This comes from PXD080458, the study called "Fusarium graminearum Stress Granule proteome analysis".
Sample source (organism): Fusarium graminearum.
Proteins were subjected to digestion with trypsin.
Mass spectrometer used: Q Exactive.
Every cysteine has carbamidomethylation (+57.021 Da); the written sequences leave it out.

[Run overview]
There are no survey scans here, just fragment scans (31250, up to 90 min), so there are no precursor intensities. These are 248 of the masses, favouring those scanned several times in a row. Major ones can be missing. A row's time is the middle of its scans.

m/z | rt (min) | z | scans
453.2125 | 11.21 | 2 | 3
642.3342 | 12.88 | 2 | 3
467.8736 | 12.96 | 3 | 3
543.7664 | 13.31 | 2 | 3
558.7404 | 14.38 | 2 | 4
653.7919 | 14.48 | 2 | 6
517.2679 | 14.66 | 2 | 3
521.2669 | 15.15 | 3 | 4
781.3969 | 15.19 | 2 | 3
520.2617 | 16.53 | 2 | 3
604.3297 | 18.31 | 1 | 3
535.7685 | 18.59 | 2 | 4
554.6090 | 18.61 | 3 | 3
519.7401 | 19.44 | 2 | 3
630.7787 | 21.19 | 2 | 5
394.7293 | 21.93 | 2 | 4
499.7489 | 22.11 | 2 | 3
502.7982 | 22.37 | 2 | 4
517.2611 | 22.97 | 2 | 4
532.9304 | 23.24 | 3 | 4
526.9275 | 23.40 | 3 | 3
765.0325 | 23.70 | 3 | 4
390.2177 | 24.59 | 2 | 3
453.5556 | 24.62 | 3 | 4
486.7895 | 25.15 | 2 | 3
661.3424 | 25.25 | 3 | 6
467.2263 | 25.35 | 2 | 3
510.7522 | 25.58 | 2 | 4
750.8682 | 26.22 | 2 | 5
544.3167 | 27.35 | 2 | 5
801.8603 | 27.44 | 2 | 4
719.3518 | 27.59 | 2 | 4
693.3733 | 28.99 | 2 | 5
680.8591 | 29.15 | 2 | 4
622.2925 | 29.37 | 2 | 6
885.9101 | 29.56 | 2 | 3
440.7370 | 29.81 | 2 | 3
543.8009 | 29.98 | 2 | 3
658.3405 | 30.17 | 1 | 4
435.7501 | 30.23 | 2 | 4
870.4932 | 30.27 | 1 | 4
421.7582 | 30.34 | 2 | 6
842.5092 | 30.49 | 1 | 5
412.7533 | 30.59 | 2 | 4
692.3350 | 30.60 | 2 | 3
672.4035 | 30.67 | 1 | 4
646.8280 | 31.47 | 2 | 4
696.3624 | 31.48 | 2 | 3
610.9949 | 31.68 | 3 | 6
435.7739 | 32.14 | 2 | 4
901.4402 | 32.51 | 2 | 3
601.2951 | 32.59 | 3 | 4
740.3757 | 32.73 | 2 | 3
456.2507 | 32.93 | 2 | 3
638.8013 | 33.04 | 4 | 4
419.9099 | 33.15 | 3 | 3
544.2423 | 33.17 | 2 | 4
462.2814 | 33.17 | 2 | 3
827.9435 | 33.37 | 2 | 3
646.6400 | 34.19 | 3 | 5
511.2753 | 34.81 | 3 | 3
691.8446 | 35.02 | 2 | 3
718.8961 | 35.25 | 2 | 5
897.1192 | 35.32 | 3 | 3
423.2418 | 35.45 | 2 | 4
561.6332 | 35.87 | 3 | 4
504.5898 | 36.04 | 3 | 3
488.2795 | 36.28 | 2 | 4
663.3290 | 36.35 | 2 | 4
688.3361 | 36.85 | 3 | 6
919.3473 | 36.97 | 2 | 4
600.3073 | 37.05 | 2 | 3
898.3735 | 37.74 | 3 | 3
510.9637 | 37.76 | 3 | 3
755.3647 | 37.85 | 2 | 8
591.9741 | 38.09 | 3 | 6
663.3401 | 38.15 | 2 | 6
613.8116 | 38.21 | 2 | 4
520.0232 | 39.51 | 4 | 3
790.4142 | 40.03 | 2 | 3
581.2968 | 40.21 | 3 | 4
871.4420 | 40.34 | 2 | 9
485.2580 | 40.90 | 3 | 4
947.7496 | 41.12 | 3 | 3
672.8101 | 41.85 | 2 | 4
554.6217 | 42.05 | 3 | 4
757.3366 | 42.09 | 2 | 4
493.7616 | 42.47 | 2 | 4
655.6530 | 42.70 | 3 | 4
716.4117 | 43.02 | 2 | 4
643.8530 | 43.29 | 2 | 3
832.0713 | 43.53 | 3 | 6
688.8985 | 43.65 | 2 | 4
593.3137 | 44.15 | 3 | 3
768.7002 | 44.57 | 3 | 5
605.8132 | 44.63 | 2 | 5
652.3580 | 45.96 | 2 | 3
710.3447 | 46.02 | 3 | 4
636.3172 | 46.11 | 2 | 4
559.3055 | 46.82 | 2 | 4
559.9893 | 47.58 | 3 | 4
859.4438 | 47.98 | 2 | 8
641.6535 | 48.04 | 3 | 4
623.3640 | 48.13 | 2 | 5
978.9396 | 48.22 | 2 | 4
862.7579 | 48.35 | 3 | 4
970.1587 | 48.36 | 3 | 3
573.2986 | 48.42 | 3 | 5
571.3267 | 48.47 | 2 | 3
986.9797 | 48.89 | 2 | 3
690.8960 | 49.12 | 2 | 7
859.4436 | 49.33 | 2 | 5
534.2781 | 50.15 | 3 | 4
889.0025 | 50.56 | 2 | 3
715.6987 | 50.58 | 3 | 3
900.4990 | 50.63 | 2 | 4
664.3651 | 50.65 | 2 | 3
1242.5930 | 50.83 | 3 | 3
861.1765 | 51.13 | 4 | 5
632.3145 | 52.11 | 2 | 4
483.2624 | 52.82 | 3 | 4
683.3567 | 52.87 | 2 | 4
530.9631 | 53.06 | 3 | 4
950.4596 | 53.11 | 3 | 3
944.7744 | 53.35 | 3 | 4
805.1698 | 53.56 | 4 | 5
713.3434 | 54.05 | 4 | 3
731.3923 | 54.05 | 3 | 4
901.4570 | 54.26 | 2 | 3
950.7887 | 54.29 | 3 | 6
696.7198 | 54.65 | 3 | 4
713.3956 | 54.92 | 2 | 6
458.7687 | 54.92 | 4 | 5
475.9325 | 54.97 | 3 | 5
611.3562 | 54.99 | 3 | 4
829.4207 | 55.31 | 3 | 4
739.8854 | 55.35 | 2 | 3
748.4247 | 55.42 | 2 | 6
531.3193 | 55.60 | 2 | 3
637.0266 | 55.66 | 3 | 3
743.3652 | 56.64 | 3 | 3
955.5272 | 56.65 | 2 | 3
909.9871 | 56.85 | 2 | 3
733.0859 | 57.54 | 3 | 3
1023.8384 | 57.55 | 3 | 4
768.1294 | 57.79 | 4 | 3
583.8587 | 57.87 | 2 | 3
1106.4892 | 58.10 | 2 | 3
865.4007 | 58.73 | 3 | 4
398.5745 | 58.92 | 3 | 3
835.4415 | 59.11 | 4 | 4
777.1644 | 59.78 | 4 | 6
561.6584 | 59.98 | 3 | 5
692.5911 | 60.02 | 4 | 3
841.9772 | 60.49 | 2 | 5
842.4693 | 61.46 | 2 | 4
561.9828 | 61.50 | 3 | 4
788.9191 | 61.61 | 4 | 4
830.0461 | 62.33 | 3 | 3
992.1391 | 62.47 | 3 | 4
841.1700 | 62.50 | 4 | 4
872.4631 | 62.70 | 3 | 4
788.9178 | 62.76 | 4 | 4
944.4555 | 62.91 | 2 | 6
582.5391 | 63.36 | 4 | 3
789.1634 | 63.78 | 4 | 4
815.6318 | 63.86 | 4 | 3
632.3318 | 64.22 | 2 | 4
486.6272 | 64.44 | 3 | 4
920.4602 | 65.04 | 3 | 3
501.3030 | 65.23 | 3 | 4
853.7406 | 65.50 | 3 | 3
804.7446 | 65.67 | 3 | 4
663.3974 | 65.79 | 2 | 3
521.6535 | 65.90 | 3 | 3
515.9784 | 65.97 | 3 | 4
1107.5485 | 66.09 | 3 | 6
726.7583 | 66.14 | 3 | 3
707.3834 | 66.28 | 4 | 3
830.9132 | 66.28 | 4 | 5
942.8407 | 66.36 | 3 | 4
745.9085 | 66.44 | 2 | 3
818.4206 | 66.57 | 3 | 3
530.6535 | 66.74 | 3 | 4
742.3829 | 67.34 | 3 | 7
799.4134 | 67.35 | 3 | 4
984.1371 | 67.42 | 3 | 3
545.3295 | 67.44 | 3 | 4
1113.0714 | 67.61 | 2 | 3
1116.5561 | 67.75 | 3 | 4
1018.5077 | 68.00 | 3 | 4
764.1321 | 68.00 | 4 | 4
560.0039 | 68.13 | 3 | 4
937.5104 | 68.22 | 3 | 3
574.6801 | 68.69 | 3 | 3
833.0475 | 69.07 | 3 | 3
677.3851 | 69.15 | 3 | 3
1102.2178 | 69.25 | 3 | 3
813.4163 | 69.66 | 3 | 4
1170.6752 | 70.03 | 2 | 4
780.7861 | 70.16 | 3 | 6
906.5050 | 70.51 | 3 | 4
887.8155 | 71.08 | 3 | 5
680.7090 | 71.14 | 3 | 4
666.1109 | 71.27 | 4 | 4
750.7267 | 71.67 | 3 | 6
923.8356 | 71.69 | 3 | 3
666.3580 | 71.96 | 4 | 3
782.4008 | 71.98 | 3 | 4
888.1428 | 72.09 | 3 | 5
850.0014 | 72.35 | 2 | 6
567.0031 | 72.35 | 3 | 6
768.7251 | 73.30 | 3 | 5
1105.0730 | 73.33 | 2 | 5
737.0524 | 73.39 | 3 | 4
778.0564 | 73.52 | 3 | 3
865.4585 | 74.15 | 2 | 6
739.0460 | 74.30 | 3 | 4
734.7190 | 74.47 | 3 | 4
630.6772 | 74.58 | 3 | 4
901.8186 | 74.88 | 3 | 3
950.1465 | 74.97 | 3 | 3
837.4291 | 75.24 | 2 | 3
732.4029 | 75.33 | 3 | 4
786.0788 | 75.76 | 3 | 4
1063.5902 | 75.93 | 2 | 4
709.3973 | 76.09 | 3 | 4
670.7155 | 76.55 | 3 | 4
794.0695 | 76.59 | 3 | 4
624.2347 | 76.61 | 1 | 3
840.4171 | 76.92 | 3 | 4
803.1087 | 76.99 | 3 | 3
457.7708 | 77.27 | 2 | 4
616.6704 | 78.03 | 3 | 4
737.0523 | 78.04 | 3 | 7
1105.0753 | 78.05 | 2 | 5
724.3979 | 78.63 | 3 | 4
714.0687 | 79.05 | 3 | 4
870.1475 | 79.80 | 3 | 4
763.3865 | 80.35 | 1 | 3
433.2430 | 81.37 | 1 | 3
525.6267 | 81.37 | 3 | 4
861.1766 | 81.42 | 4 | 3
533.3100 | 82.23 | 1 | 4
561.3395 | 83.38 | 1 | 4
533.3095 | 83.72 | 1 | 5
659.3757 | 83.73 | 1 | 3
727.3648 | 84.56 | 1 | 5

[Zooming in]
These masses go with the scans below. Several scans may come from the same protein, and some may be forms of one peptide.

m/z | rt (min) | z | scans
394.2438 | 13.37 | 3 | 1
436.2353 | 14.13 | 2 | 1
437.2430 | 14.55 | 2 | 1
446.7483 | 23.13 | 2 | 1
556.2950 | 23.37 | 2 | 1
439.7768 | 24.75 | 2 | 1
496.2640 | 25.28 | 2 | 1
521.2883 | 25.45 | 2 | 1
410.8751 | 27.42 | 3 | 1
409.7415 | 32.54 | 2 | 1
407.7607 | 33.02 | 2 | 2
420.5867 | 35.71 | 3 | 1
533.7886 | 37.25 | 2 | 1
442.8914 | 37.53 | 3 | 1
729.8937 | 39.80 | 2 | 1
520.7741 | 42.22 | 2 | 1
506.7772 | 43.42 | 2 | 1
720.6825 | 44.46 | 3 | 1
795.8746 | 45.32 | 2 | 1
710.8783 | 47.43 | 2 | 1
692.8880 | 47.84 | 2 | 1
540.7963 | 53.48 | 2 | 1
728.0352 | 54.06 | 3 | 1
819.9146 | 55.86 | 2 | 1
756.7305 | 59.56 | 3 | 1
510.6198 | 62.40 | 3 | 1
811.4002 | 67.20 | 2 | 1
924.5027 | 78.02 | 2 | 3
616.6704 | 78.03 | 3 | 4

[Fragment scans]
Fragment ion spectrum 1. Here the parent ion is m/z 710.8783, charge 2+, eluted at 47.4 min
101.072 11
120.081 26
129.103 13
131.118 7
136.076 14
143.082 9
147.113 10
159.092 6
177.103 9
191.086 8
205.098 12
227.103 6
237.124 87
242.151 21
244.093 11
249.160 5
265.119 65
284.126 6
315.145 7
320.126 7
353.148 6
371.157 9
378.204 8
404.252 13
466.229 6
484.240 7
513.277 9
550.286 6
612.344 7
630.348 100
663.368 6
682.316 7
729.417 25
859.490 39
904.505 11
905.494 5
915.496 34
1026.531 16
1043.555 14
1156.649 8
Marked peaks:
| m/z | ion |
|---|---|
| 101.072 | imm. Q |
| 129.103 | y1-H2O |
| 136.076 | imm. Y |
| 147.113 | y1 |
| 159.092 | imm. W |
| 227.103 | internal-PE |
| 237.124 | a2 |
| 242.151 | internal-IQ |
| 265.119 | b2 |
| 284.126 | internal-PEG |
| 315.145 | internal-QW |
| 371.157 | internal-PEGS |
| 378.204 | b3 |
| 404.252 | y4 |
| 484.240 | internal-PEGSI |
| 513.277 | y9-H2O²⁺ |
| 630.348 | y6 |
| 729.417 | y7 |
| 915.496 | y8 |
| 1026.531 | y9-NH3 |
| 1043.555 | y9 |
| 1156.649 | y10 |
Proposed sequence: TYIQWVPEGSIK (prob. 99%)

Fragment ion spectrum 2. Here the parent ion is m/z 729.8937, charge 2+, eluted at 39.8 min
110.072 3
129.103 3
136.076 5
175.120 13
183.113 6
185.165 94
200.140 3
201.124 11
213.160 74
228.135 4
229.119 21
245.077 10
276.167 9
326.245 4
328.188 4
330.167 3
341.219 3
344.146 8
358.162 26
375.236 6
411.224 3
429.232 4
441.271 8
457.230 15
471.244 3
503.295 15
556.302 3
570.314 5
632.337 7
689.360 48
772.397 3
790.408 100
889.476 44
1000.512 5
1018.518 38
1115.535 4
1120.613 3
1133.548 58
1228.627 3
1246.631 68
Marked peaks:
| m/z | ion |
|---|---|
| 175.120 | y1 |
| 183.113 | internal-VT-H2O |
| 185.165 | a2 |
| 200.140 | internal-QV-CO |
| 201.124 | internal-VT |
| 213.160 | b2 |
| 228.135 | internal-QV |
| 229.119 | internal-LD |
| 245.077 | internal-DE |
| 276.167 | y2 |
| 326.245 | b3 |
| 328.188 | internal-VLD |
| 330.167 | internal-EVT |
| 344.146 | internal-DEV |
| 358.162 | internal-LDE |
| 375.236 | y3 |
| 441.271 | b4 |
| 457.230 | internal-VLDE |
| 503.295 | y4 |
| 570.314 | b5 |
| 632.337 | y5 |
| 689.360 | y6 |
| 772.397 | y7-H2O |
| 790.408 | y7 |
| 889.476 | y8 |
| 1000.512 | y9-H2O |
| 1018.518 | y9 |
| 1115.535 | y10-H2O |
| 1133.548 | y10 |
| 1228.627 | y11-H2O |
| 1246.631 | y11 |
Proposed sequence: LVLDEVTGEQVTR (prob. 99%)

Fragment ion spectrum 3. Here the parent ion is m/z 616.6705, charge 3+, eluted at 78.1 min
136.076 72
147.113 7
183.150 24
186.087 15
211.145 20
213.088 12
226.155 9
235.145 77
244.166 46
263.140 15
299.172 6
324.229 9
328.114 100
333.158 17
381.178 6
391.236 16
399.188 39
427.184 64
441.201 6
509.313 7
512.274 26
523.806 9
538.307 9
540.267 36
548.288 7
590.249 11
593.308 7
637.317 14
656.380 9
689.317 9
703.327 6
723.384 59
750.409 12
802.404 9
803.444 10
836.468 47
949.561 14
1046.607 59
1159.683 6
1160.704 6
Marked peaks:
| m/z | ion |
|---|---|
| 136.076 | imm. Y |
| 147.113 | y1 |
| 183.150 | internal-LP-CO |
| 186.087 | internal-GQ |
| 211.145 | internal-LP |
| 213.088 | internal-PD |
| 226.155 | y2-H2O |
| 235.145 | a2 |
| 244.166 | y2 |
| 263.140 | b2 |
| 299.172 | internal-IGQ |
| 324.229 | internal-LPL |
| 328.114 | internal-PDD |
| 333.158 | internal-GQF |
| 391.236 | y3 |
| 427.184 | internal-VPDD |
| 509.313 | internal-PLIGQ |
| 523.806 | y9²⁺ |
| 538.307 | y4 |
| 540.267 | internal-PDDVL |
| 590.249 | b5 |
| 637.317 | internal-PDDVLP |
| 656.380 | internal-PLIGQF |
| 689.317 | b6 |
| 723.384 | y6 |
| 802.404 | b7 |
| 836.468 | y7 |
| 949.561 | y8 |
| 1046.607 | y9 |
| 1159.683 | y10 |
Proposed sequence: YVPDDVLPLIGQFFPK (prob. 99%)

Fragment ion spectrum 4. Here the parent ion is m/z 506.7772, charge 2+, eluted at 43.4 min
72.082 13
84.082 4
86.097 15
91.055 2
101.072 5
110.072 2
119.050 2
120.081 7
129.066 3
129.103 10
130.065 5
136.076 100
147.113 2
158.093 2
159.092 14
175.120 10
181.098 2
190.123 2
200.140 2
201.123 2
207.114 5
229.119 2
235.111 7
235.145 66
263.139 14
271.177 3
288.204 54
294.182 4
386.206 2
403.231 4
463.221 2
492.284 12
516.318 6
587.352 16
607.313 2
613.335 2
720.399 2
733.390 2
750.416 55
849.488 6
Marked peaks:
| m/z | ion |
|---|---|
| 72.082 | imm. V |
| 86.097 | imm. L/I |
| 136.076 | imm. Y |
| 158.093 | y1-NH3 |
| 175.120 | y1 |
| 201.123 | internal-LD-CO |
| 207.114 | internal-YA-CO |
| 229.119 | internal-LD |
| 235.111 | internal-YA |
| 235.145 | a2 |
| 263.139 | b2 |
| 271.177 | y2-NH3 |
| 288.204 | y2 |
| 294.182 | y5²⁺ |
| 386.206 | y3-NH3 |
| 403.231 | y3 |
| 463.221 | internal-YALD |
| 516.318 | y4 |
| 587.352 | y5 |
| 733.390 | y6-NH3 |
| 750.416 | y6 |
| 849.488 | y7 |
Proposed sequence: YVYALDLR (prob. 99%)

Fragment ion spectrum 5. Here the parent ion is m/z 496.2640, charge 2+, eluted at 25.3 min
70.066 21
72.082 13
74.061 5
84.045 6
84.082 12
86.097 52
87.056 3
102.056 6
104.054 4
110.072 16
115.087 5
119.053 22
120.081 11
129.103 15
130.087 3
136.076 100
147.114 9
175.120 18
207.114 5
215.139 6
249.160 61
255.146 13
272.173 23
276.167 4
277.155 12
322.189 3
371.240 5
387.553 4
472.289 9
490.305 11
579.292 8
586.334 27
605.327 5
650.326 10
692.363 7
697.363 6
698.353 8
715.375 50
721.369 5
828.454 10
Marked peaks:
| m/z | ion |
|---|---|
| 70.066 | imm. P |
| 72.082 | imm. V |
| 74.061 | imm. T |
| 84.045 | imm. E-H2O |
| 86.097 | imm. L/I |
| 87.056 | imm. N |
| 102.056 | imm. E |
| 136.076 | imm. Y |
| 175.120 | y1 |
| 249.160 | a2 |
| 255.146 | y2-NH3 |
| 272.173 | y2 |
| 277.155 | b2 |
| 371.240 | y3 |
| 472.289 | y4 |
| 586.334 | y5 |
| 697.363 | y6-H2O |
| 698.353 | y6-NH3 |
| 715.375 | y6 |
| 828.454 | y7 |
Proposed sequence: YLENTVPR (prob. 99%)

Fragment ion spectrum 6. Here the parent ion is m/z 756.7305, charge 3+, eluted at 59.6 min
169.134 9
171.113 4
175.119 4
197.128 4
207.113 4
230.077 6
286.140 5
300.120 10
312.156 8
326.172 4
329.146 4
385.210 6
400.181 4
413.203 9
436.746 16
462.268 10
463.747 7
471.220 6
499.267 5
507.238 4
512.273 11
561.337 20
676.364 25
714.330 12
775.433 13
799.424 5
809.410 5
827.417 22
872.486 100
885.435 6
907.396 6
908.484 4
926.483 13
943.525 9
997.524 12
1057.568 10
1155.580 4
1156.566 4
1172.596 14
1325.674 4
Marked peaks:
| m/z | ion |
|---|---|
| 169.134 | internal-PV-CO |
| 171.113 | internal-VA |
| 175.119 | y1 |
| 197.128 | internal-PV |
| 230.077 | internal-DN |
| 286.140 | internal-AVD |
| 300.120 | b3 |
| 312.156 | internal-PVD |
| 326.172 | internal-PDL |
| 329.146 | internal-VDN |
| 385.210 | a4 |
| 400.181 | internal-AVDN |
| 413.203 | b4 |
| 436.746 | y8²⁺ |
| 462.268 | y4 |
| 512.273 | b5 |
| 561.337 | y5 |
| 676.364 | y6 |
| 714.330 | b7 |
| 775.433 | y7 |
| 799.424 | a8 |
| 809.410 | b8-H2O |
| 827.417 | b8 |
| 872.486 | y8 |
| 926.483 | b9 |
| 943.525 | y9 |
| 997.524 | b10 |
| 1057.568 | y10 |
| 1172.596 | y11 |
Proposed sequence: SPDLVSDIVAVDNAPVDVSLSR (prob. 99%)

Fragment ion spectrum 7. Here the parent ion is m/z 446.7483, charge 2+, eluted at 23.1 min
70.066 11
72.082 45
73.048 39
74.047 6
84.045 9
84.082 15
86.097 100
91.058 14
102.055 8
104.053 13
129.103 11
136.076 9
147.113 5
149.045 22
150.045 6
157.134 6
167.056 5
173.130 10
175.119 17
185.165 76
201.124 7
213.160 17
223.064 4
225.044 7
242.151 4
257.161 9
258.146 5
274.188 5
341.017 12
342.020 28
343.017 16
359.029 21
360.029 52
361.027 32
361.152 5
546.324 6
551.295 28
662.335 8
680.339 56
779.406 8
Marked peaks:
| m/z | ion |
|---|---|
| 72.082 | imm. V |
| 84.045 | imm. E-H2O |
| 86.097 | imm. L/I |
| 102.055 | imm. E |
| 136.076 | imm. Y |
| 175.119 | y1 |
| 185.165 | a2 |
| 213.160 | b2 |
| 257.161 | y2-NH3 |
| 274.188 | y2 |
| 551.295 | y5 |
| 680.339 | y6 |
| 779.406 | y7 |
Proposed sequence: LVEGGYVR (prob. 99%)

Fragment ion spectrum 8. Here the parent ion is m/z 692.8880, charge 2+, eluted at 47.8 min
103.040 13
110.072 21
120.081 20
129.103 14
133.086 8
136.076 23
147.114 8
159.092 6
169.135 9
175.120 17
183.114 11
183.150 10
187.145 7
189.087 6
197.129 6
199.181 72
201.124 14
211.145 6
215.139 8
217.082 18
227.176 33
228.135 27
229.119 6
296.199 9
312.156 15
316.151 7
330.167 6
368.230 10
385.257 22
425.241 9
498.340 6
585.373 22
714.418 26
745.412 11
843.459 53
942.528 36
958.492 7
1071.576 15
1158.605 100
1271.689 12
Marked peaks:
| m/z | ion |
|---|---|
| 175.120 | y1 |
| 183.114 | internal-LS-H2O |
| 183.150 | internal-LP-CO |
| 189.087 | internal-SE-CO |
| 199.181 | a2 |
| 201.124 | internal-LS |
| 211.145 | internal-LP |
| 217.082 | internal-SE |
| 227.176 | b2 |
| 229.119 | internal-EV |
| 296.199 | b3-H2O |
| 312.156 | internal-LSE-H2O |
| 316.151 | internal-SEV |
| 330.167 | internal-LSE |
| 368.230 | y3-NH3 |
| 385.257 | y3 |
| 425.241 | b4-H2O |
| 498.340 | y4 |
| 585.373 | y5 |
| 714.418 | y6 |
| 843.459 | y7 |
| 942.528 | y8 |
| 1071.576 | y9 |
| 1158.605 | y10 |
| 1271.689 | y11 |
Proposed sequence: ILSEVEESLPIR (prob. 99%)

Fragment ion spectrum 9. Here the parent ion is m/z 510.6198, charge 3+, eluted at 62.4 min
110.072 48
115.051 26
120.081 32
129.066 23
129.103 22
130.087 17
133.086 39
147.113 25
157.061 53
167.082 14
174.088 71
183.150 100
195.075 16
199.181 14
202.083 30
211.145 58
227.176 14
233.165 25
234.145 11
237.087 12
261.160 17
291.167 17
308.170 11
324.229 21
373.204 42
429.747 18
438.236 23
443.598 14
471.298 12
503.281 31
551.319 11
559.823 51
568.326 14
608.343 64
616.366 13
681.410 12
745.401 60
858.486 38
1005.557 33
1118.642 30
Marked peaks:
| m/z | ion |
|---|---|
| 110.072 | imm. H |
| 120.081 | imm. F |
| 129.103 | y1-H2O |
| 130.087 | y1-NH3 |
| 147.113 | y1 |
| 174.088 | a2 |
| 183.150 | internal-PI-CO |
| 199.181 | internal-IL-CO |
| 202.083 | b2 |
| 211.145 | internal-PI |
| 227.176 | internal-IL |
| 233.165 | internal-LF-CO |
| 234.145 | y2 |
| 261.160 | internal-LF |
| 291.167 | y3 |
| 308.170 | internal-LHG |
| 324.229 | internal-PIL |
| 373.204 | y7²⁺ |
| 429.747 | y8²⁺ |
| 438.236 | y4 |
| 443.598 | y12³⁺ |
| 471.298 | internal-PILF |
| 503.281 | y9²⁺ |
| 551.319 | y5 |
| 559.823 | y10²⁺ |
| 608.343 | y6 |
| 616.366 | y11²⁺ |
| 745.401 | y7 |
| 858.486 | y8 |
| 1005.557 | y9 |
| 1118.642 | y10 |
Proposed sequence: NSPILFLHGLFGSK (prob. 99%)

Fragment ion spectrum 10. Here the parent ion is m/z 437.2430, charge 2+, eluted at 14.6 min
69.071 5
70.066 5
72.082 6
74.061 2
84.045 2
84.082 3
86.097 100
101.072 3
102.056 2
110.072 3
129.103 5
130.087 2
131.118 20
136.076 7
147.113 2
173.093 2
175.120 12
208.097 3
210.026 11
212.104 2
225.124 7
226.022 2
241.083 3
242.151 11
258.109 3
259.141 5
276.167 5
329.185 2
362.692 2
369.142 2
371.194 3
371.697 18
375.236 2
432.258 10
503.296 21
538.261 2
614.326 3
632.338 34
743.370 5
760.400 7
Marked peaks:
| m/z | ion |
|---|---|
| 72.082 | imm. V |
| 74.061 | imm. T |
| 84.045 | imm. E-H2O |
| 86.097 | imm. L/I |
| 101.072 | imm. Q |
| 102.056 | imm. E |
| 175.120 | y1 |
| 225.124 | b2-NH3 |
| 242.151 | b2 |
| 258.109 | internal-QE |
| 259.141 | y2-NH3 |
| 276.167 | y2 |
| 329.185 | internal-AGVT |
| 371.194 | b3 |
| 371.697 | y7-H2O²⁺ |
| 375.236 | y3 |
| 432.258 | y4 |
| 503.296 | y5 |
| 614.326 | y6-H2O |
| 632.338 | y6 |
| 743.370 | y7-NH3 |
| 760.400 | y7 |
Proposed sequence: IQEAGVTR (prob. 99%)

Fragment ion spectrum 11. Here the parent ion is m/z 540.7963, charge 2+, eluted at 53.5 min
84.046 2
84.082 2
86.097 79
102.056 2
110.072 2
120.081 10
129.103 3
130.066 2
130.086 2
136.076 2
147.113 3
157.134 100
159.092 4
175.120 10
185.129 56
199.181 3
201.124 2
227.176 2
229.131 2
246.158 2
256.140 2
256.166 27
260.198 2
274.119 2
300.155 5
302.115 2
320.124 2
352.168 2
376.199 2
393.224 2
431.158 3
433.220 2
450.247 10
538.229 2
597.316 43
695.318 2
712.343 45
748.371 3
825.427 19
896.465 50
Marked peaks:
| m/z | ion |
|---|---|
| 86.097 | imm. L/I |
| 120.081 | imm. F |
| 157.134 | a2 |
| 175.120 | y1 |
| 185.129 | b2 |
| 229.131 | y2-NH3 |
| 246.158 | y2 |
| 256.166 | b3 |
| 300.155 | internal-AID |
| 320.124 | internal-DFG |
| 352.168 | internal-FGF |
| 376.199 | y3-NH3 |
| 393.224 | y3 |
| 433.220 | y4-NH3 |
| 450.247 | y4 |
| 597.316 | y5 |
| 695.318 | y6-NH3 |
| 712.343 | y6 |
| 825.427 | y7 |
| 896.465 | y8 |
Proposed sequence: AIAIDFGFAR (prob. 99%)

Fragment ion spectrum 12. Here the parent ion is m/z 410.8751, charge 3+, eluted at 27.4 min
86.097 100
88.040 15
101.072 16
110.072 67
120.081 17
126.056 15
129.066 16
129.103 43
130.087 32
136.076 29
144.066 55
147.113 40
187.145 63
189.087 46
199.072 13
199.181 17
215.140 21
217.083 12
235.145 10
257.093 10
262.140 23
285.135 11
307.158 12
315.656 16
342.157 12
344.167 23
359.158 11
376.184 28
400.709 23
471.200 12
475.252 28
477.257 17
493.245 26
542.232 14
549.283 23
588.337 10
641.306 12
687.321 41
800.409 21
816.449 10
Marked peaks:
| m/z | ion |
|---|---|
| 86.097 | imm. L/I |
| 88.040 | a1 |
| 101.072 | internal-GA-CO |
| 110.072 | imm. H |
| 129.066 | internal-GA |
| 129.103 | y1-H2O |
| 130.087 | y1-NH3 |
| 147.113 | y1 |
| 187.145 | internal-TL-CO |
| 189.087 | a2 |
| 199.072 | b2-H2O |
| 215.140 | internal-TL |
| 217.083 | b2 |
| 315.656 | y6²⁺ |
| 344.167 | y7²⁺ |
| 400.709 | y8²⁺ |
| 493.245 | y5 |
| 687.321 | y7 |
| 800.409 | y8 |
Proposed sequence: DTTLIGHSMGAK (prob. 99%)

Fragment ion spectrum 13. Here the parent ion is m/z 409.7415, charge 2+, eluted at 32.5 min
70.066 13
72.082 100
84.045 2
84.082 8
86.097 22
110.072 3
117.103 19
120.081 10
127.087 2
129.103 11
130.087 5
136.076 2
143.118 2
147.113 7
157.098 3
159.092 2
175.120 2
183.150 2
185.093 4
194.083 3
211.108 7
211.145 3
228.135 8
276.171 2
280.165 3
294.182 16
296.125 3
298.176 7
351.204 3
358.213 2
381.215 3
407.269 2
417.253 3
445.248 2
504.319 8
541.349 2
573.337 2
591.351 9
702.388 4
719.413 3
Marked peaks:
| m/z | ion |
|---|---|
| 70.066 | imm. P |
| 72.082 | imm. V |
| 84.045 | imm. Q-NH3 |
| 84.082 | imm. K-NH3 |
| 86.097 | imm. L/I |
| 120.081 | imm. F |
| 129.103 | y1-H2O |
| 130.087 | y1-NH3 |
| 147.113 | y1 |
| 157.098 | internal-SP-CO |
| 183.150 | internal-PL-CO |
| 185.093 | internal-SP |
| 211.108 | b2-NH3 |
| 211.145 | internal-PL |
| 228.135 | b2 |
| 276.171 | y2-H2O |
| 280.165 | internal-SPL-H2O |
| 294.182 | y2 |
| 298.176 | internal-SPL |
| 351.204 | y6-H2O²⁺ |
| 358.213 | internal-PLF |
| 407.269 | y3 |
| 445.248 | internal-SPLF |
| 504.319 | y4 |
| 573.337 | y5-H2O |
| 591.351 | y5 |
| 702.388 | y6-NH3 |
| 719.413 | y6 |
Proposed sequence: VQSPLFK (prob. 99%)

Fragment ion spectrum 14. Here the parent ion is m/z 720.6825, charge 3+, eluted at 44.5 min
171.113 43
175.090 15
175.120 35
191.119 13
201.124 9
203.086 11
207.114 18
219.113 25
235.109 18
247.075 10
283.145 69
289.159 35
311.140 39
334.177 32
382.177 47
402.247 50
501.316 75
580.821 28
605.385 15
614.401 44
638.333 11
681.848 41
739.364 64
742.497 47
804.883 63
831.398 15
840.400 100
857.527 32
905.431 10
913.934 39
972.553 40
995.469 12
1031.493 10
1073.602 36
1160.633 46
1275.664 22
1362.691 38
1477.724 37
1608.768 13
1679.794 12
Marked peaks:
| m/z | ion |
|---|---|
| 171.113 | b2 |
| 175.090 | internal-AM-CO |
| 175.120 | y1 |
| 191.119 | internal-FA-CO |
| 203.086 | internal-AM |
| 207.114 | internal-AY-CO |
| 219.113 | internal-FA |
| 235.109 | internal-AY |
| 247.075 | internal-MD |
| 283.145 | internal-YF-CO |
| 289.159 | y2 |
| 311.140 | internal-YF |
| 334.177 | b3 |
| 382.177 | internal-AYF |
| 402.247 | y3 |
| 501.316 | y4 |
| 580.821 | y10²⁺ |
| 614.401 | y5 |
| 638.333 | y11²⁺ |
| 681.848 | y12²⁺ |
| 739.364 | y13²⁺ |
| 742.497 | y6 |
| 804.883 | y14²⁺ |
| 831.398 | y15-H2O²⁺ |
| 840.400 | y15²⁺ |
| 857.527 | y7 |
| 905.431 | y16-NH3²⁺ |
| 913.934 | y16²⁺ |
| 972.553 | y8 |
| 995.469 | y17²⁺ |
| 1073.602 | y9 |
| 1160.633 | y10 |
| 1275.664 | y11 |
| 1362.691 | y12 |
| 1477.724 | y13 |
| 1608.768 | y14 |
| 1679.794 | y15 |
Proposed sequence: VAYFAMDSDSTDDKIVLNR (prob. 99%)

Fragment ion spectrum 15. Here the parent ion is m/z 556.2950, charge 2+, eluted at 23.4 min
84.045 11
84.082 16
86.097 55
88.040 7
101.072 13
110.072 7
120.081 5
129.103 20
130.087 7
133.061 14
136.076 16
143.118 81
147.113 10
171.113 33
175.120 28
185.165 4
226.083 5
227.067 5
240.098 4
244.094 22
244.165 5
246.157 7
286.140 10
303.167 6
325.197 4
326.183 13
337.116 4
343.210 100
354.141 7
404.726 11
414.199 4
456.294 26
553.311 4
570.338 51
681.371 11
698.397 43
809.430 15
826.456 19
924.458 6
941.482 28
Marked peaks:
| m/z | ion |
|---|---|
| 84.045 | imm. Q-NH3 |
| 86.097 | imm. L/I |
| 88.040 | imm. D |
| 101.072 | imm. Q |
| 143.118 | a2 |
| 171.113 | b2 |
| 175.120 | y1 |
| 244.094 | internal-DQ |
| 246.157 | y2 |
| 286.140 | b3 |
| 325.197 | y3-H2O |
| 326.183 | y3-NH3 |
| 343.210 | y3 |
| 414.199 | b4 |
| 456.294 | y4 |
| 553.311 | y5-NH3 |
| 570.338 | y5 |
| 681.371 | y6-NH3 |
| 698.397 | y6 |
| 809.430 | y7-NH3 |
| 826.456 | y7 |
| 924.458 | y8-NH3 |
| 941.482 | y8 |
Proposed sequence: GLDQQNLPAR (prob. 99%)

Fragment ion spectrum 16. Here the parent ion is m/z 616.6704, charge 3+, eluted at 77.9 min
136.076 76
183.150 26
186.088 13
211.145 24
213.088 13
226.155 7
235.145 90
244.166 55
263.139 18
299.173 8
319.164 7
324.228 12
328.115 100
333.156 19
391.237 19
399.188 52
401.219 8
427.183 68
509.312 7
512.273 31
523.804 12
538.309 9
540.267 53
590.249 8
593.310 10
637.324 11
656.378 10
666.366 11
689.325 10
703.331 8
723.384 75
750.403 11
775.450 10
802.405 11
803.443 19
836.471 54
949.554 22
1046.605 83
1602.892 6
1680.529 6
Same precursor as scan 3 and at about the same time. Recurring here: scan 3's y2, y3, y4, y6, y7, y8, y9 and y9²⁺.
Marked peaks:
| m/z | ion |
|---|---|
| 136.076 | imm. Y |
| 183.150 | internal-LP-CO |
| 186.088 | internal-GQ |
| 211.145 | internal-LP |
| 213.088 | internal-PD |
| 226.155 | y2-H2O |
| 235.145 | a2 |
| 244.166 | y2 |
| 263.139 | b2 |
| 299.173 | internal-IGQ |
| 324.228 | internal-LPL |
| 328.115 | internal-PDD |
| 333.156 | internal-GQF |
| 391.237 | y3 |
| 427.183 | internal-VPDD |
| 509.312 | internal-PLIGQ |
| 523.804 | y9²⁺ |
| 538.309 | y4 |
| 540.267 | internal-PDDVL |
| 590.249 | b5 |
| 637.324 | internal-PDDVLP |
| 656.378 | internal-PLIGQF |
| 666.366 | y5 |
| 689.325 | b6 |
| 723.384 | y6 |
| 802.405 | b7 |
| 836.471 | y7 |
| 949.554 | y8 |
| 1046.605 | y9 |
Proposed sequence: YVPDDVLPLIGQFFPK (prob. 99%)

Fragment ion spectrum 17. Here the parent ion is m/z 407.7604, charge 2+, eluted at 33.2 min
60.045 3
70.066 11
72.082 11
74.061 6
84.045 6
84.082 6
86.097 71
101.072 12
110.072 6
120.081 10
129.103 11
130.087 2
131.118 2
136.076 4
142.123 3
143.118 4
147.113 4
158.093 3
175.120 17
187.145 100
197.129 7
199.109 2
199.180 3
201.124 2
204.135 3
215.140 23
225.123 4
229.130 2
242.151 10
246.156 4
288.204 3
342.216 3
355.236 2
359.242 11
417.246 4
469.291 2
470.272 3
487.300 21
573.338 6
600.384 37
Marked peaks:
| m/z | ion |
|---|---|
| 74.061 | a1 |
| 84.045 | imm. Q-NH3 |
| 86.097 | imm. L/I |
| 101.072 | imm. Q |
| 158.093 | y1-NH3 |
| 175.120 | y1 |
| 187.145 | a2 |
| 197.129 | b2-H2O |
| 215.140 | b2 |
| 229.130 | y2-NH3 |
| 242.151 | internal-IQ |
| 246.156 | y2 |
| 342.216 | y3-NH3 |
| 355.236 | internal-IIQ |
| 359.242 | y3 |
| 469.291 | y4-H2O |
| 470.272 | y4-NH3 |
| 487.300 | y4 |
| 600.384 | y5 |
Proposed sequence: TIIQIAR (prob. 99%)

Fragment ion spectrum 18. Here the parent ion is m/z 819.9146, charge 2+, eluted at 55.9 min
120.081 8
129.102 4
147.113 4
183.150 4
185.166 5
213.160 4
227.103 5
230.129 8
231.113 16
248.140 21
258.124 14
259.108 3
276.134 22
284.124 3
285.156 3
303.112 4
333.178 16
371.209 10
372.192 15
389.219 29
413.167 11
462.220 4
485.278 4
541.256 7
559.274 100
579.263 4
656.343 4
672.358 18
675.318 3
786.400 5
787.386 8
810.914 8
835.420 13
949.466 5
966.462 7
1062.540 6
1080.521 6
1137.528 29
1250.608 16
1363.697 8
Marked peaks:
| m/z | ion |
|---|---|
| 120.081 | imm. F |
| 129.102 | y1-H2O |
| 147.113 | y1 |
| 227.103 | internal-PE |
| 248.140 | a2 |
| 258.124 | b2-H2O |
| 259.108 | b2-NH3 |
| 276.134 | b2 |
| 284.124 | internal-PEG |
| 285.156 | internal-LGN |
| 303.112 | internal-GNM |
| 333.178 | y3 |
| 371.209 | b3-H2O |
| 372.192 | b3-NH3 |
| 389.219 | b3 |
| 413.167 | internal-PEGE |
| 462.220 | y4 |
| 485.278 | b4-NH3 |
| 559.274 | y5 |
| 656.343 | b6-NH3 |
| 672.358 | y6 |
| 786.400 | b7-H2O |
| 787.386 | b7-NH3 |
| 810.914 | precursor-H2O²⁺ |
| 835.420 | y7 |
| 949.466 | b8-H2O |
| 966.462 | y8 |
| 1062.540 | b9-H2O |
| 1137.528 | y10 |
| 1250.608 | y11 |
Proposed sequence: QFLLGNMYLPEGEK (prob. 99%)

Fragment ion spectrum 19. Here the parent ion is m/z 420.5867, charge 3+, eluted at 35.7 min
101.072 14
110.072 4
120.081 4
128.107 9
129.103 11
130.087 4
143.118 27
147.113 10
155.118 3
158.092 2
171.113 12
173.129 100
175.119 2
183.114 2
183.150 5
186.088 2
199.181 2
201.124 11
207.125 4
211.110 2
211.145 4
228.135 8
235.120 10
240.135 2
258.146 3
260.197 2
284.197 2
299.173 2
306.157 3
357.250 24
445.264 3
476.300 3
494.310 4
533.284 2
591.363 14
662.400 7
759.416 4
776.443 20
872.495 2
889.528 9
Marked peaks:
| m/z | ion |
|---|---|
| 110.072 | imm. H |
| 129.103 | y1-H2O |
| 130.087 | y1-NH3 |
| 143.118 | internal-GL-CO |
| 147.113 | y1 |
| 158.092 | internal-NA-CO |
| 171.113 | internal-GL |
| 173.129 | a2 |
| 183.114 | b2-H2O |
| 183.150 | internal-PI-CO |
| 186.088 | internal-NA |
| 201.124 | b2 |
| 207.125 | internal-PH-CO |
| 211.145 | internal-PI |
| 228.135 | internal-LN |
| 235.120 | internal-PH |
| 240.135 | b3-H2O |
| 258.146 | b3 |
| 260.197 | y2 |
| 284.197 | internal-GLL |
| 299.173 | internal-LNA |
| 306.157 | internal-APH |
| 357.250 | y3 |
| 445.264 | y8²⁺ |
| 476.300 | y4-H2O |
| 494.310 | y4 |
| 591.363 | y5 |
| 662.400 | y6 |
| 759.416 | y7-NH3 |
| 776.443 | y7 |
| 872.495 | y8-NH3 |
| 889.528 | y8 |
Proposed sequence: TVGLLNAPHPIK (prob. 99%)

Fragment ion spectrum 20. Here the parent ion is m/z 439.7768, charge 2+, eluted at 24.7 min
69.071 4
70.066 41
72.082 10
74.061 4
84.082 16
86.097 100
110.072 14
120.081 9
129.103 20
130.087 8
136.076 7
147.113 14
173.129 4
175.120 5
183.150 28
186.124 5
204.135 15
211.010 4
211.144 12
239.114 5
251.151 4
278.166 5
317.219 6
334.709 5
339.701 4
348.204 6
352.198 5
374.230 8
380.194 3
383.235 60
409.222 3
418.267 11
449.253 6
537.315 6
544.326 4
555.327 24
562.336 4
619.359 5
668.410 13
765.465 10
Marked peaks:
| m/z | ion |
|---|---|
| 70.066 | imm. P |
| 74.061 | imm. T |
| 84.082 | imm. K-NH3 |
| 86.097 | imm. L/I |
| 110.072 | imm. H |
| 129.103 | y1-H2O |
| 130.087 | y1-NH3 |
| 147.113 | y1 |
| 183.150 | a2 |
| 186.124 | y2-H2O |
| 204.135 | y2 |
| 211.144 | b2 |
| 239.114 | internal-HT |
| 251.151 | internal-LH |
| 278.166 | y5²⁺ |
| 317.219 | y3 |
| 334.709 | y6²⁺ |
| 348.204 | internal-PLH |
| 352.198 | internal-LHT |
| 374.230 | y7-H2O²⁺ |
| 383.235 | y7²⁺ |
| 409.222 | internal-HTLG |
| 418.267 | y4 |
| 449.253 | internal-PLHT |
| 537.315 | y5-H2O |
| 544.326 | b5-H2O |
| 555.327 | y5 |
| 562.336 | b5 |
| 619.359 | internal-PLHTLG |
| 668.410 | y6 |
| 765.465 | y7 |
Proposed sequence: IPLHTLGK (prob. 99%)

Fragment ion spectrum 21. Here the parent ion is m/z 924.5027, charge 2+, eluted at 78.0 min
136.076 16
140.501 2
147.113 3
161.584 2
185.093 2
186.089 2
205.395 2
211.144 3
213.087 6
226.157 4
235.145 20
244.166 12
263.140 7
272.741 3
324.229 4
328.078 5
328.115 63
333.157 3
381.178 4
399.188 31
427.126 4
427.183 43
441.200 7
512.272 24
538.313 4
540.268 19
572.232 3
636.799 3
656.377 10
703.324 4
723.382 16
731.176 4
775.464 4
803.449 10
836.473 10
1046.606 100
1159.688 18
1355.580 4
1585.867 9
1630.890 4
Same neutral mass as scan 3, at another charge and at about the same time. The peaks in common include scan 3's b2, y1, y2, y6, y7, y9 and y10.
Marked peaks:
| m/z | ion |
|---|---|
| 136.076 | imm. Y |
| 147.113 | y1 |
| 185.093 | internal-PD-CO |
| 186.089 | internal-GQ |
| 211.144 | internal-LP |
| 213.087 | internal-PD |
| 226.157 | y2-H2O |
| 235.145 | a2 |
| 244.166 | y2 |
| 263.140 | b2 |
| 324.229 | internal-LPL |
| 328.115 | internal-PDD |
| 333.157 | internal-GQF |
| 427.183 | internal-VPDD |
| 540.268 | internal-PDDVL |
| 572.232 | b5-H2O |
| 656.377 | internal-PLIGQF |
| 723.382 | y6 |
| 836.473 | y7 |
| 1046.606 | y9 |
| 1159.688 | y10 |
| 1585.867 | y14 |
Proposed sequence: YVPDDVLPLIGQFFPK (prob. 99%)

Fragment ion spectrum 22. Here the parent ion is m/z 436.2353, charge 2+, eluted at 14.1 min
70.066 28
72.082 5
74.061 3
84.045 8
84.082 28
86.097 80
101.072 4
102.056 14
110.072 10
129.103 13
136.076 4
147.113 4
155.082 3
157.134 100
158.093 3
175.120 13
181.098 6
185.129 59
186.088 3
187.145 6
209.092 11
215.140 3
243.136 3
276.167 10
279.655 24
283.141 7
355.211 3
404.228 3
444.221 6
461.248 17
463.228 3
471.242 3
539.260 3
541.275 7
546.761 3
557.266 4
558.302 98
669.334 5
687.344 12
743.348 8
Marked peaks:
| m/z | ion |
|---|---|
| 70.066 | imm. P |
| 74.061 | imm. T |
| 84.045 | imm. E-H2O |
| 86.097 | imm. L/I |
| 101.072 | imm. Q |
| 102.056 | imm. E |
| 155.082 | internal-PG |
| 157.134 | a2 |
| 158.093 | y1-NH3 |
| 175.120 | y1 |
| 185.129 | b2 |
| 186.088 | internal-GQ |
| 215.140 | internal-LE-CO |
| 243.136 | internal-LE |
| 276.167 | y2 |
| 279.655 | y5²⁺ |
| 283.141 | internal-PGQ |
| 404.228 | y3 |
| 444.221 | y4-NH3 |
| 461.248 | y4 |
| 541.275 | y5-NH3 |
| 558.302 | y5 |
| 669.334 | y6-H2O |
| 687.344 | y6 |
Proposed sequence: ALEPGQTR (prob. 99%)

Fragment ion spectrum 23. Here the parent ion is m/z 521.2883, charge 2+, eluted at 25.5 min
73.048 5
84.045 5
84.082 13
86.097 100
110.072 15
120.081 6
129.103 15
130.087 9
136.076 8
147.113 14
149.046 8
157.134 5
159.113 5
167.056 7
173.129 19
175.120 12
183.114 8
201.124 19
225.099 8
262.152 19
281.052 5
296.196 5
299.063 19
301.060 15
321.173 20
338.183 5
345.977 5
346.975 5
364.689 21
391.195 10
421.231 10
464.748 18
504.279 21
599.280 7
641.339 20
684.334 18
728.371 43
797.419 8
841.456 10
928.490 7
Marked peaks:
| m/z | ion |
|---|---|
| 84.045 | imm. E-H2O |
| 86.097 | imm. L/I |
| 110.072 | imm. H |
| 173.129 | a2 |
| 175.120 | y1 |
| 183.114 | b2-H2O |
| 201.124 | b2 |
| 225.099 | internal-SH |
| 262.152 | y2 |
| 296.196 | b3-H2O |
| 321.173 | y5²⁺ |
| 338.183 | internal-ISH |
| 364.689 | y6²⁺ |
| 391.195 | y3 |
| 421.231 | y7²⁺ |
| 464.748 | y8²⁺ |
| 504.279 | y4 |
| 641.339 | y5 |
| 728.371 | y6 |
| 841.456 | y7 |
| 928.490 | y8 |
Proposed sequence: LSISHIESR (prob. 99%)

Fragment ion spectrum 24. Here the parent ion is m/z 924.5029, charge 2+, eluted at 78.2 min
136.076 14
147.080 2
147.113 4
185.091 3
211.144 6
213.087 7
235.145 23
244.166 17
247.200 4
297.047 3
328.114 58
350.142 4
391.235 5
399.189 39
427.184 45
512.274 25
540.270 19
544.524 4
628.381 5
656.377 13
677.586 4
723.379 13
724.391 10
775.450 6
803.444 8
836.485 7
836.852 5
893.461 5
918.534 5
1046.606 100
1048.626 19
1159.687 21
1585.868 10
Same precursor as scan 21 and at about the same time. Recurring here: scan 21's y1, y2, y6, y9, y10 and y14.
Marked peaks:
| m/z | ion |
|---|---|
| 136.076 | imm. Y |
| 147.113 | y1 |
| 185.091 | internal-PD-CO |
| 211.144 | internal-LP |
| 213.087 | internal-PD |
| 235.145 | a2 |
| 244.166 | y2 |
| 328.114 | internal-PDD |
| 391.235 | y3 |
| 427.184 | internal-VPDD |
| 540.270 | internal-PDDVL |
| 656.377 | internal-PLIGQF |
| 723.379 | y6 |
| 1046.606 | y9 |
| 1159.687 | y10 |
| 1585.868 | y14 |
Proposed sequence: YVPDDVLPLIGQFFPK (prob. 90%)

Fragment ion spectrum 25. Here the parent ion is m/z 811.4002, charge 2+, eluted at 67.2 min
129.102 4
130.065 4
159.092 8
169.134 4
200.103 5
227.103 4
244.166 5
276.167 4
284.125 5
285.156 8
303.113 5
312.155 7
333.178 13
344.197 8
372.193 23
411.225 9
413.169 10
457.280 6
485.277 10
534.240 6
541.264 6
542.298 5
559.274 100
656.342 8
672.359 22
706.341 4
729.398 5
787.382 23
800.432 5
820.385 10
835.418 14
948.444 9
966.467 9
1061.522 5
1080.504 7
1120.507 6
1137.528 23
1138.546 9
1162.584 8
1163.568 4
Against scan 18, this peptide measures about 17.03 Da lighter. Recurring here: scan 18's y3, y5, y6, y7, y8 and y10. Shifted by that mass: that scan's b3 to 372.193.
Marked peaks:
| m/z | ion |
|---|---|
| 129.102 | y1-H2O |
| 227.103 | internal-PE |
| 284.125 | internal-PEG |
| 285.156 | internal-LGN |
| 303.113 | internal-GNM |
| 333.178 | y3 |
| 344.197 | a3 |
| 372.193 | b3 |
| 413.169 | internal-PEGE |
| 457.280 | a4 |
| 485.277 | b4 |
| 541.264 | y5-H2O |
| 542.298 | b5 |
| 559.274 | y5 |
| 656.342 | b6 |
| 672.359 | y6 |
| 787.382 | b7 |
| 835.418 | y7 |
| 948.444 | y8-H2O |
| 966.467 | y8 |
| 1080.504 | y9 |
| 1120.507 | y10-NH3 |
| 1137.528 | y10 |
Proposed sequence: (-17.03)-QFLLGNMYLPEGEK (prob. 99%)

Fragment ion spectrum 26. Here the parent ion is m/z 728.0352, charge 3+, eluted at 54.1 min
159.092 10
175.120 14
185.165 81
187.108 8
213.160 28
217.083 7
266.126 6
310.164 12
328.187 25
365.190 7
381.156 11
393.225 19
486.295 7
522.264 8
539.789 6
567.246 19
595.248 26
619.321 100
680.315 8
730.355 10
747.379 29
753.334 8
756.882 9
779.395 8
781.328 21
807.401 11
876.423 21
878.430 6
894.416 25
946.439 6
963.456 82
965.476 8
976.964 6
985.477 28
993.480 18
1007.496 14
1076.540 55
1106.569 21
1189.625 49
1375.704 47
Marked peaks:
| m/z | ion |
|---|---|
| 159.092 | imm. W |
| 175.120 | y1 |
| 185.165 | a2 |
| 213.160 | b2 |
| 217.083 | internal-SE |
| 266.126 | internal-AGH |
| 310.164 | y5²⁺ |
| 328.187 | b3 |
| 365.190 | y6-H2O²⁺ |
| 393.225 | y3 |
| 522.264 | y4 |
| 619.321 | y5 |
| 730.355 | y6-NH3 |
| 747.379 | y6 |
| 756.882 | y12²⁺ |
| 807.401 | b8 |
| 876.423 | y7 |
| 878.430 | y15²⁺ |
| 963.456 | y8 |
| 976.964 | y17-NH3²⁺ |
| 985.477 | y17²⁺ |
| 993.480 | b9 |
| 1076.540 | y9 |
| 1106.569 | b10 |
| 1189.625 | y10 |
| 1375.704 | y11 |
Proposed sequence: LVDVDAGHWLISEQPEAFR (prob. 99%)

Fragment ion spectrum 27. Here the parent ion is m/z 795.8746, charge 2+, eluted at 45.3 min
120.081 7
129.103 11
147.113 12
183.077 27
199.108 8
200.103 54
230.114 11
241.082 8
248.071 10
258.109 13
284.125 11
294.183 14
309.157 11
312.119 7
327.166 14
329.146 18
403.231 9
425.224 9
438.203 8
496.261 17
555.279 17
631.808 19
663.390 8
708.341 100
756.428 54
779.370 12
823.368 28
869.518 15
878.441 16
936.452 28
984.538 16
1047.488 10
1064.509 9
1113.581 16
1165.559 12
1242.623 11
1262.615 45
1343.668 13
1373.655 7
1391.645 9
Marked peaks:
| m/z | ion |
|---|---|
| 120.081 | imm. F |
| 129.103 | y1-H2O |
| 147.113 | y1 |
| 183.077 | b2-NH3 |
| 199.108 | internal-PT |
| 200.103 | b2 |
| 230.114 | internal-TQ |
| 258.109 | internal-QE |
| 284.125 | internal-PDA |
| 294.183 | y2 |
| 309.157 | internal-PTQ-H2O |
| 312.119 | b3-NH3 |
| 327.166 | internal-PTQ |
| 329.146 | b3 |
| 425.224 | y3 |
| 496.261 | y4 |
| 555.279 | internal-PTQLD |
| 631.808 | y11²⁺ |
| 708.341 | y6 |
| 823.368 | y7 |
| 936.452 | y8 |
| 1047.488 | y9-NH3 |
| 1064.509 | y9 |
| 1165.559 | y10 |
| 1262.615 | y11 |
| 1373.655 | y12-H2O |
| 1391.645 | y12 |
Proposed sequence: AQEPTQLDPDAMFK (prob. 99%)

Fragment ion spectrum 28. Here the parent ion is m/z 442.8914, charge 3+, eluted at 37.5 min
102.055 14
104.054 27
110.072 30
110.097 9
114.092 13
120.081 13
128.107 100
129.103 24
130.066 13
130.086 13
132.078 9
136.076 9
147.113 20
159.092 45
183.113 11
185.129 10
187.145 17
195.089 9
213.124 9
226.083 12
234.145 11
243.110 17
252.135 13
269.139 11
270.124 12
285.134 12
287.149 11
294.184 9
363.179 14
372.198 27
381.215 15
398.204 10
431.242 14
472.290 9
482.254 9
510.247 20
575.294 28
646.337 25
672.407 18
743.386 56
Marked peaks: none
Proposed sequence: no confident match

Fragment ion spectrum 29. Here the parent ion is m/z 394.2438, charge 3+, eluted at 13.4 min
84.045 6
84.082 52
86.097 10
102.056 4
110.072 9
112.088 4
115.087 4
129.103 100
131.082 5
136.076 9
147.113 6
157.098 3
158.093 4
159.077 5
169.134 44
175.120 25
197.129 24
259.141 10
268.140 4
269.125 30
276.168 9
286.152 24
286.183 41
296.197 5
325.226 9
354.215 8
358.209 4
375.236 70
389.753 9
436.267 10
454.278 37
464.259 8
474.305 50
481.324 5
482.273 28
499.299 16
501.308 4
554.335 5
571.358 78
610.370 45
Marked peaks:
| m/z | ion |
|---|---|
| 84.045 | imm. E-H2O |
| 84.082 | imm. K-NH3 |
| 102.056 | a1 |
| 112.088 | imm. R-NH3 |
| 158.093 | y1-NH3 |
| 169.134 | internal-PV-CO |
| 175.120 | y1 |
| 197.129 | internal-PV |
| 259.141 | y2-NH3 |
| 268.140 | b2-H2O |
| 269.125 | b2-NH3 |
| 276.168 | y2 |
| 286.152 | b2 |
| 286.183 | y5²⁺ |
| 296.197 | internal-PVV |
| 325.226 | internal-PVK |
| 354.215 | b6²⁺ |
| 358.209 | y3-NH3 |
| 375.236 | y3 |
| 454.278 | a4 |
| 464.259 | b4-H2O |
| 474.305 | y4 |
| 481.324 | internal-RPVK |
| 482.273 | b4 |
| 554.335 | y5-NH3 |
| 571.358 | y5 |
| 610.370 | b5 |
Proposed sequence: ERPVKPVVTR (prob. 99%)

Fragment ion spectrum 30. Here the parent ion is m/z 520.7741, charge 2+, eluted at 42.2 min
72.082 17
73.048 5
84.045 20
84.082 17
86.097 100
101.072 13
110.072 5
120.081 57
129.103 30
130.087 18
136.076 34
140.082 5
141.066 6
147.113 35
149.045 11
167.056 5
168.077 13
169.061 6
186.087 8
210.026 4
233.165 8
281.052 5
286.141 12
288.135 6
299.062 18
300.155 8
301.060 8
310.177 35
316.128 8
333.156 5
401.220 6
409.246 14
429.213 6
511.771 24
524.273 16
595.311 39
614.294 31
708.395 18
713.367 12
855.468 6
Marked peaks:
| m/z | ion |
|---|---|
| 72.082 | imm. V |
| 84.045 | imm. Q-NH3 |
| 84.082 | imm. K-NH3 |
| 86.097 | imm. L/I |
| 101.072 | a1 |
| 120.081 | imm. F |
| 129.103 | y1-H2O |
| 130.087 | y1-NH3 |
| 136.076 | imm. Y |
| 147.113 | y1 |
| 168.077 | b2-H2O |
| 169.061 | b2-NH3 |
| 186.087 | b2 |
| 286.141 | internal-ADV |
| 300.155 | internal-LAD |
| 310.177 | y2 |
| 316.128 | b3-NH3 |
| 333.156 | b3 |
| 409.246 | y3 |
| 429.213 | b4-NH3 |
| 511.771 | precursor-H2O²⁺ |
| 524.273 | y4 |
| 595.311 | y5 |
| 614.294 | b6-H2O |
| 708.395 | y6 |
| 713.367 | b7-H2O |
| 855.468 | y7 |
Proposed sequence: QGFLADVYK (prob. 99%)

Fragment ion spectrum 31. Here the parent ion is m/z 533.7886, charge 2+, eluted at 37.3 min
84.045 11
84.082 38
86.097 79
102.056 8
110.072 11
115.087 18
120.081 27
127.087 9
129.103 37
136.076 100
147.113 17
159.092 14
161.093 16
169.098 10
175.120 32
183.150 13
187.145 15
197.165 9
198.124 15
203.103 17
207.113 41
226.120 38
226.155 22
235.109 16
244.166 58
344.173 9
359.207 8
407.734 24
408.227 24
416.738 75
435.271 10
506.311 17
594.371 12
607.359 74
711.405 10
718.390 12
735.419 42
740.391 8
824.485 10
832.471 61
Marked peaks:
| m/z | ion |
|---|---|
| 84.045 | imm. Q-NH3 |
| 86.097 | imm. L/I |
| 120.081 | imm. F |
| 136.076 | imm. Y |
| 169.098 | internal-AP |
| 175.120 | y1 |
| 198.124 | internal-PQ-CO |
| 207.113 | a2 |
| 226.120 | internal-PQ |
| 235.109 | b2 |
| 359.207 | y6-H2O²⁺ |
| 407.734 | y7-H2O²⁺ |
| 408.227 | y7-NH3²⁺ |
| 416.738 | y7²⁺ |
| 435.271 | y3 |
| 506.311 | y4 |
| 607.359 | y5 |
| 718.390 | y6-NH3 |
| 735.419 | y6 |
| 832.471 | y7 |
Proposed sequence: YAPQTAFLR (prob. 99%)

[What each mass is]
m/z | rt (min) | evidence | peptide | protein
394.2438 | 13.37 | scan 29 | ERPVKPVVTR | glutamine--tRNA ligase (A0A2H3H353)
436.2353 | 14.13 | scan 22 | ALEPGQTR | Uncharacterized protein (A0A4E9EE73)
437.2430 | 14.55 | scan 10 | IQEAGVTR | Uncharacterized protein (A0A8H3K2R6)
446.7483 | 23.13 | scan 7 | LVEGGYVR | glutamine--tRNA ligase (A0A2H3H353)
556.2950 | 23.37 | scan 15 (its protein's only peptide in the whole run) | GLDQQNLPAR | Uncharacterized protein (A0A2H3FJY2) (rests on one peptide)
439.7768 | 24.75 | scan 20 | IPLHTLGK | Uncharacterized protein (A0A8H3K2R6)
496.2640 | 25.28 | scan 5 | YLENTVPR | glutamine--tRNA ligase (A0A2H3H353)
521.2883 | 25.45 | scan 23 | LSISHIESR | Uncharacterized protein (A0A4E9EE73)
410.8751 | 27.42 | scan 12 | DTTLIGHSMGAK | Uncharacterized protein (A0A8H3K2R6)
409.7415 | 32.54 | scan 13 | VQSPLFK | glutamine--tRNA ligase (A0A2H3H353)
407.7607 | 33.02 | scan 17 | TIIQIAR | glutamine--tRNA ligase (A0A2H3H353)
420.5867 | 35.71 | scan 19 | TVGLLNAPHPIK | glutamine--tRNA ligase (A0A2H3H353)
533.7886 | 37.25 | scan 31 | YAPQTAFLR | glutamine--tRNA ligase (A0A2H3H353)
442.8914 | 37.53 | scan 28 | no label | -
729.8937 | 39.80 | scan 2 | LVLDEVTGEQVTR | glutamine--tRNA ligase (A0A2H3H353)
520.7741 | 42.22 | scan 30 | QGFLADVYK | glutamine--tRNA ligase (A0A2H3H353)
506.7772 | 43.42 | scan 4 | YVYALDLR | Uncharacterized protein (A0A8H3K2R6)
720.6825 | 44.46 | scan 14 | VAYFAMDSDSTDDKIVLNR | glutamine--tRNA ligase (A0A2H3H353)
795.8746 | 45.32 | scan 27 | AQEPTQLDPDAMFK | glutamine--tRNA ligase (A0A2H3H353)
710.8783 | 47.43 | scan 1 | TYIQWVPEGSIK | glutamine--tRNA ligase (A0A2H3H353)
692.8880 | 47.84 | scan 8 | ILSEVEESLPIR | Uncharacterized protein (A0A8H3K2R6)
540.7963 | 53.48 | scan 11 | AIAIDFGFAR | glutamine--tRNA ligase (A0A2H3H353)
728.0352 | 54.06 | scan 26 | LVDVDAGHWLISEQPEAFR | Uncharacterized protein (A0A8H3K2R6)
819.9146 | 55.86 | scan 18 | QFLLGNMYLPEGEK | Uncharacterized protein (A0A8H3K2R6)
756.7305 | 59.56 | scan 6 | SPDLVSDIVAVDNAPVDVSLSR | Uncharacterized protein (A0A8H3K2R6)
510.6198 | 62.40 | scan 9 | NSPILFLHGLFGSK | Uncharacterized protein (A0A8H3K2R6)
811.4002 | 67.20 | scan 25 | (-17.03)-QFLLGNMYLPEGEK | Uncharacterized protein (A0A8H3K2R6)
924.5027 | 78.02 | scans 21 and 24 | YVPDDVLPLIGQFFPK | Uncharacterized protein (A0A8H3K2R6)
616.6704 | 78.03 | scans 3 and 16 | YVPDDVLPLIGQFFPK | Uncharacterized protein (A0A8H3K2R6)

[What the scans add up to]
- Scans 1, 2, 5, 7, 11, 13, 14, 17, 19, 27, 29, 30 and 31: 13 peptides of glutamine--tRNA ligase (FUG_LOCUS477592, A0A2H3H353, Gibberella zeae). These scans cover residues 15-27, 67-99, 115-124, 236-244, 347-354, 391-397, 405-412, 478-489, 516-527, 532-538 and 602-620 of its 631 residues.
- Scans 3, 4, 6, 8, 9, 10, 12, 16, 18, 20, 21, 24, 25 and 26: 10 peptides of Uncharacterized protein (MDCFG202_LOCUS342062, A0A8H3K2R6, Gibberella zeae). These scans cover residues 1030-1043, 1060-1067, 1098-1109, 1118-1139, 1151-1158, 1165-1190, 1196-1203, 1235-1250 and 1253-1271 of its 1282 residues.
- Scans 22 and 23: 2 peptides of Uncharacterized protein (FUG_LOCUS426021, A0A4E9EE73, Gibberella zeae). These scans cover residues 91-99 and 254-261 of its 297 residues.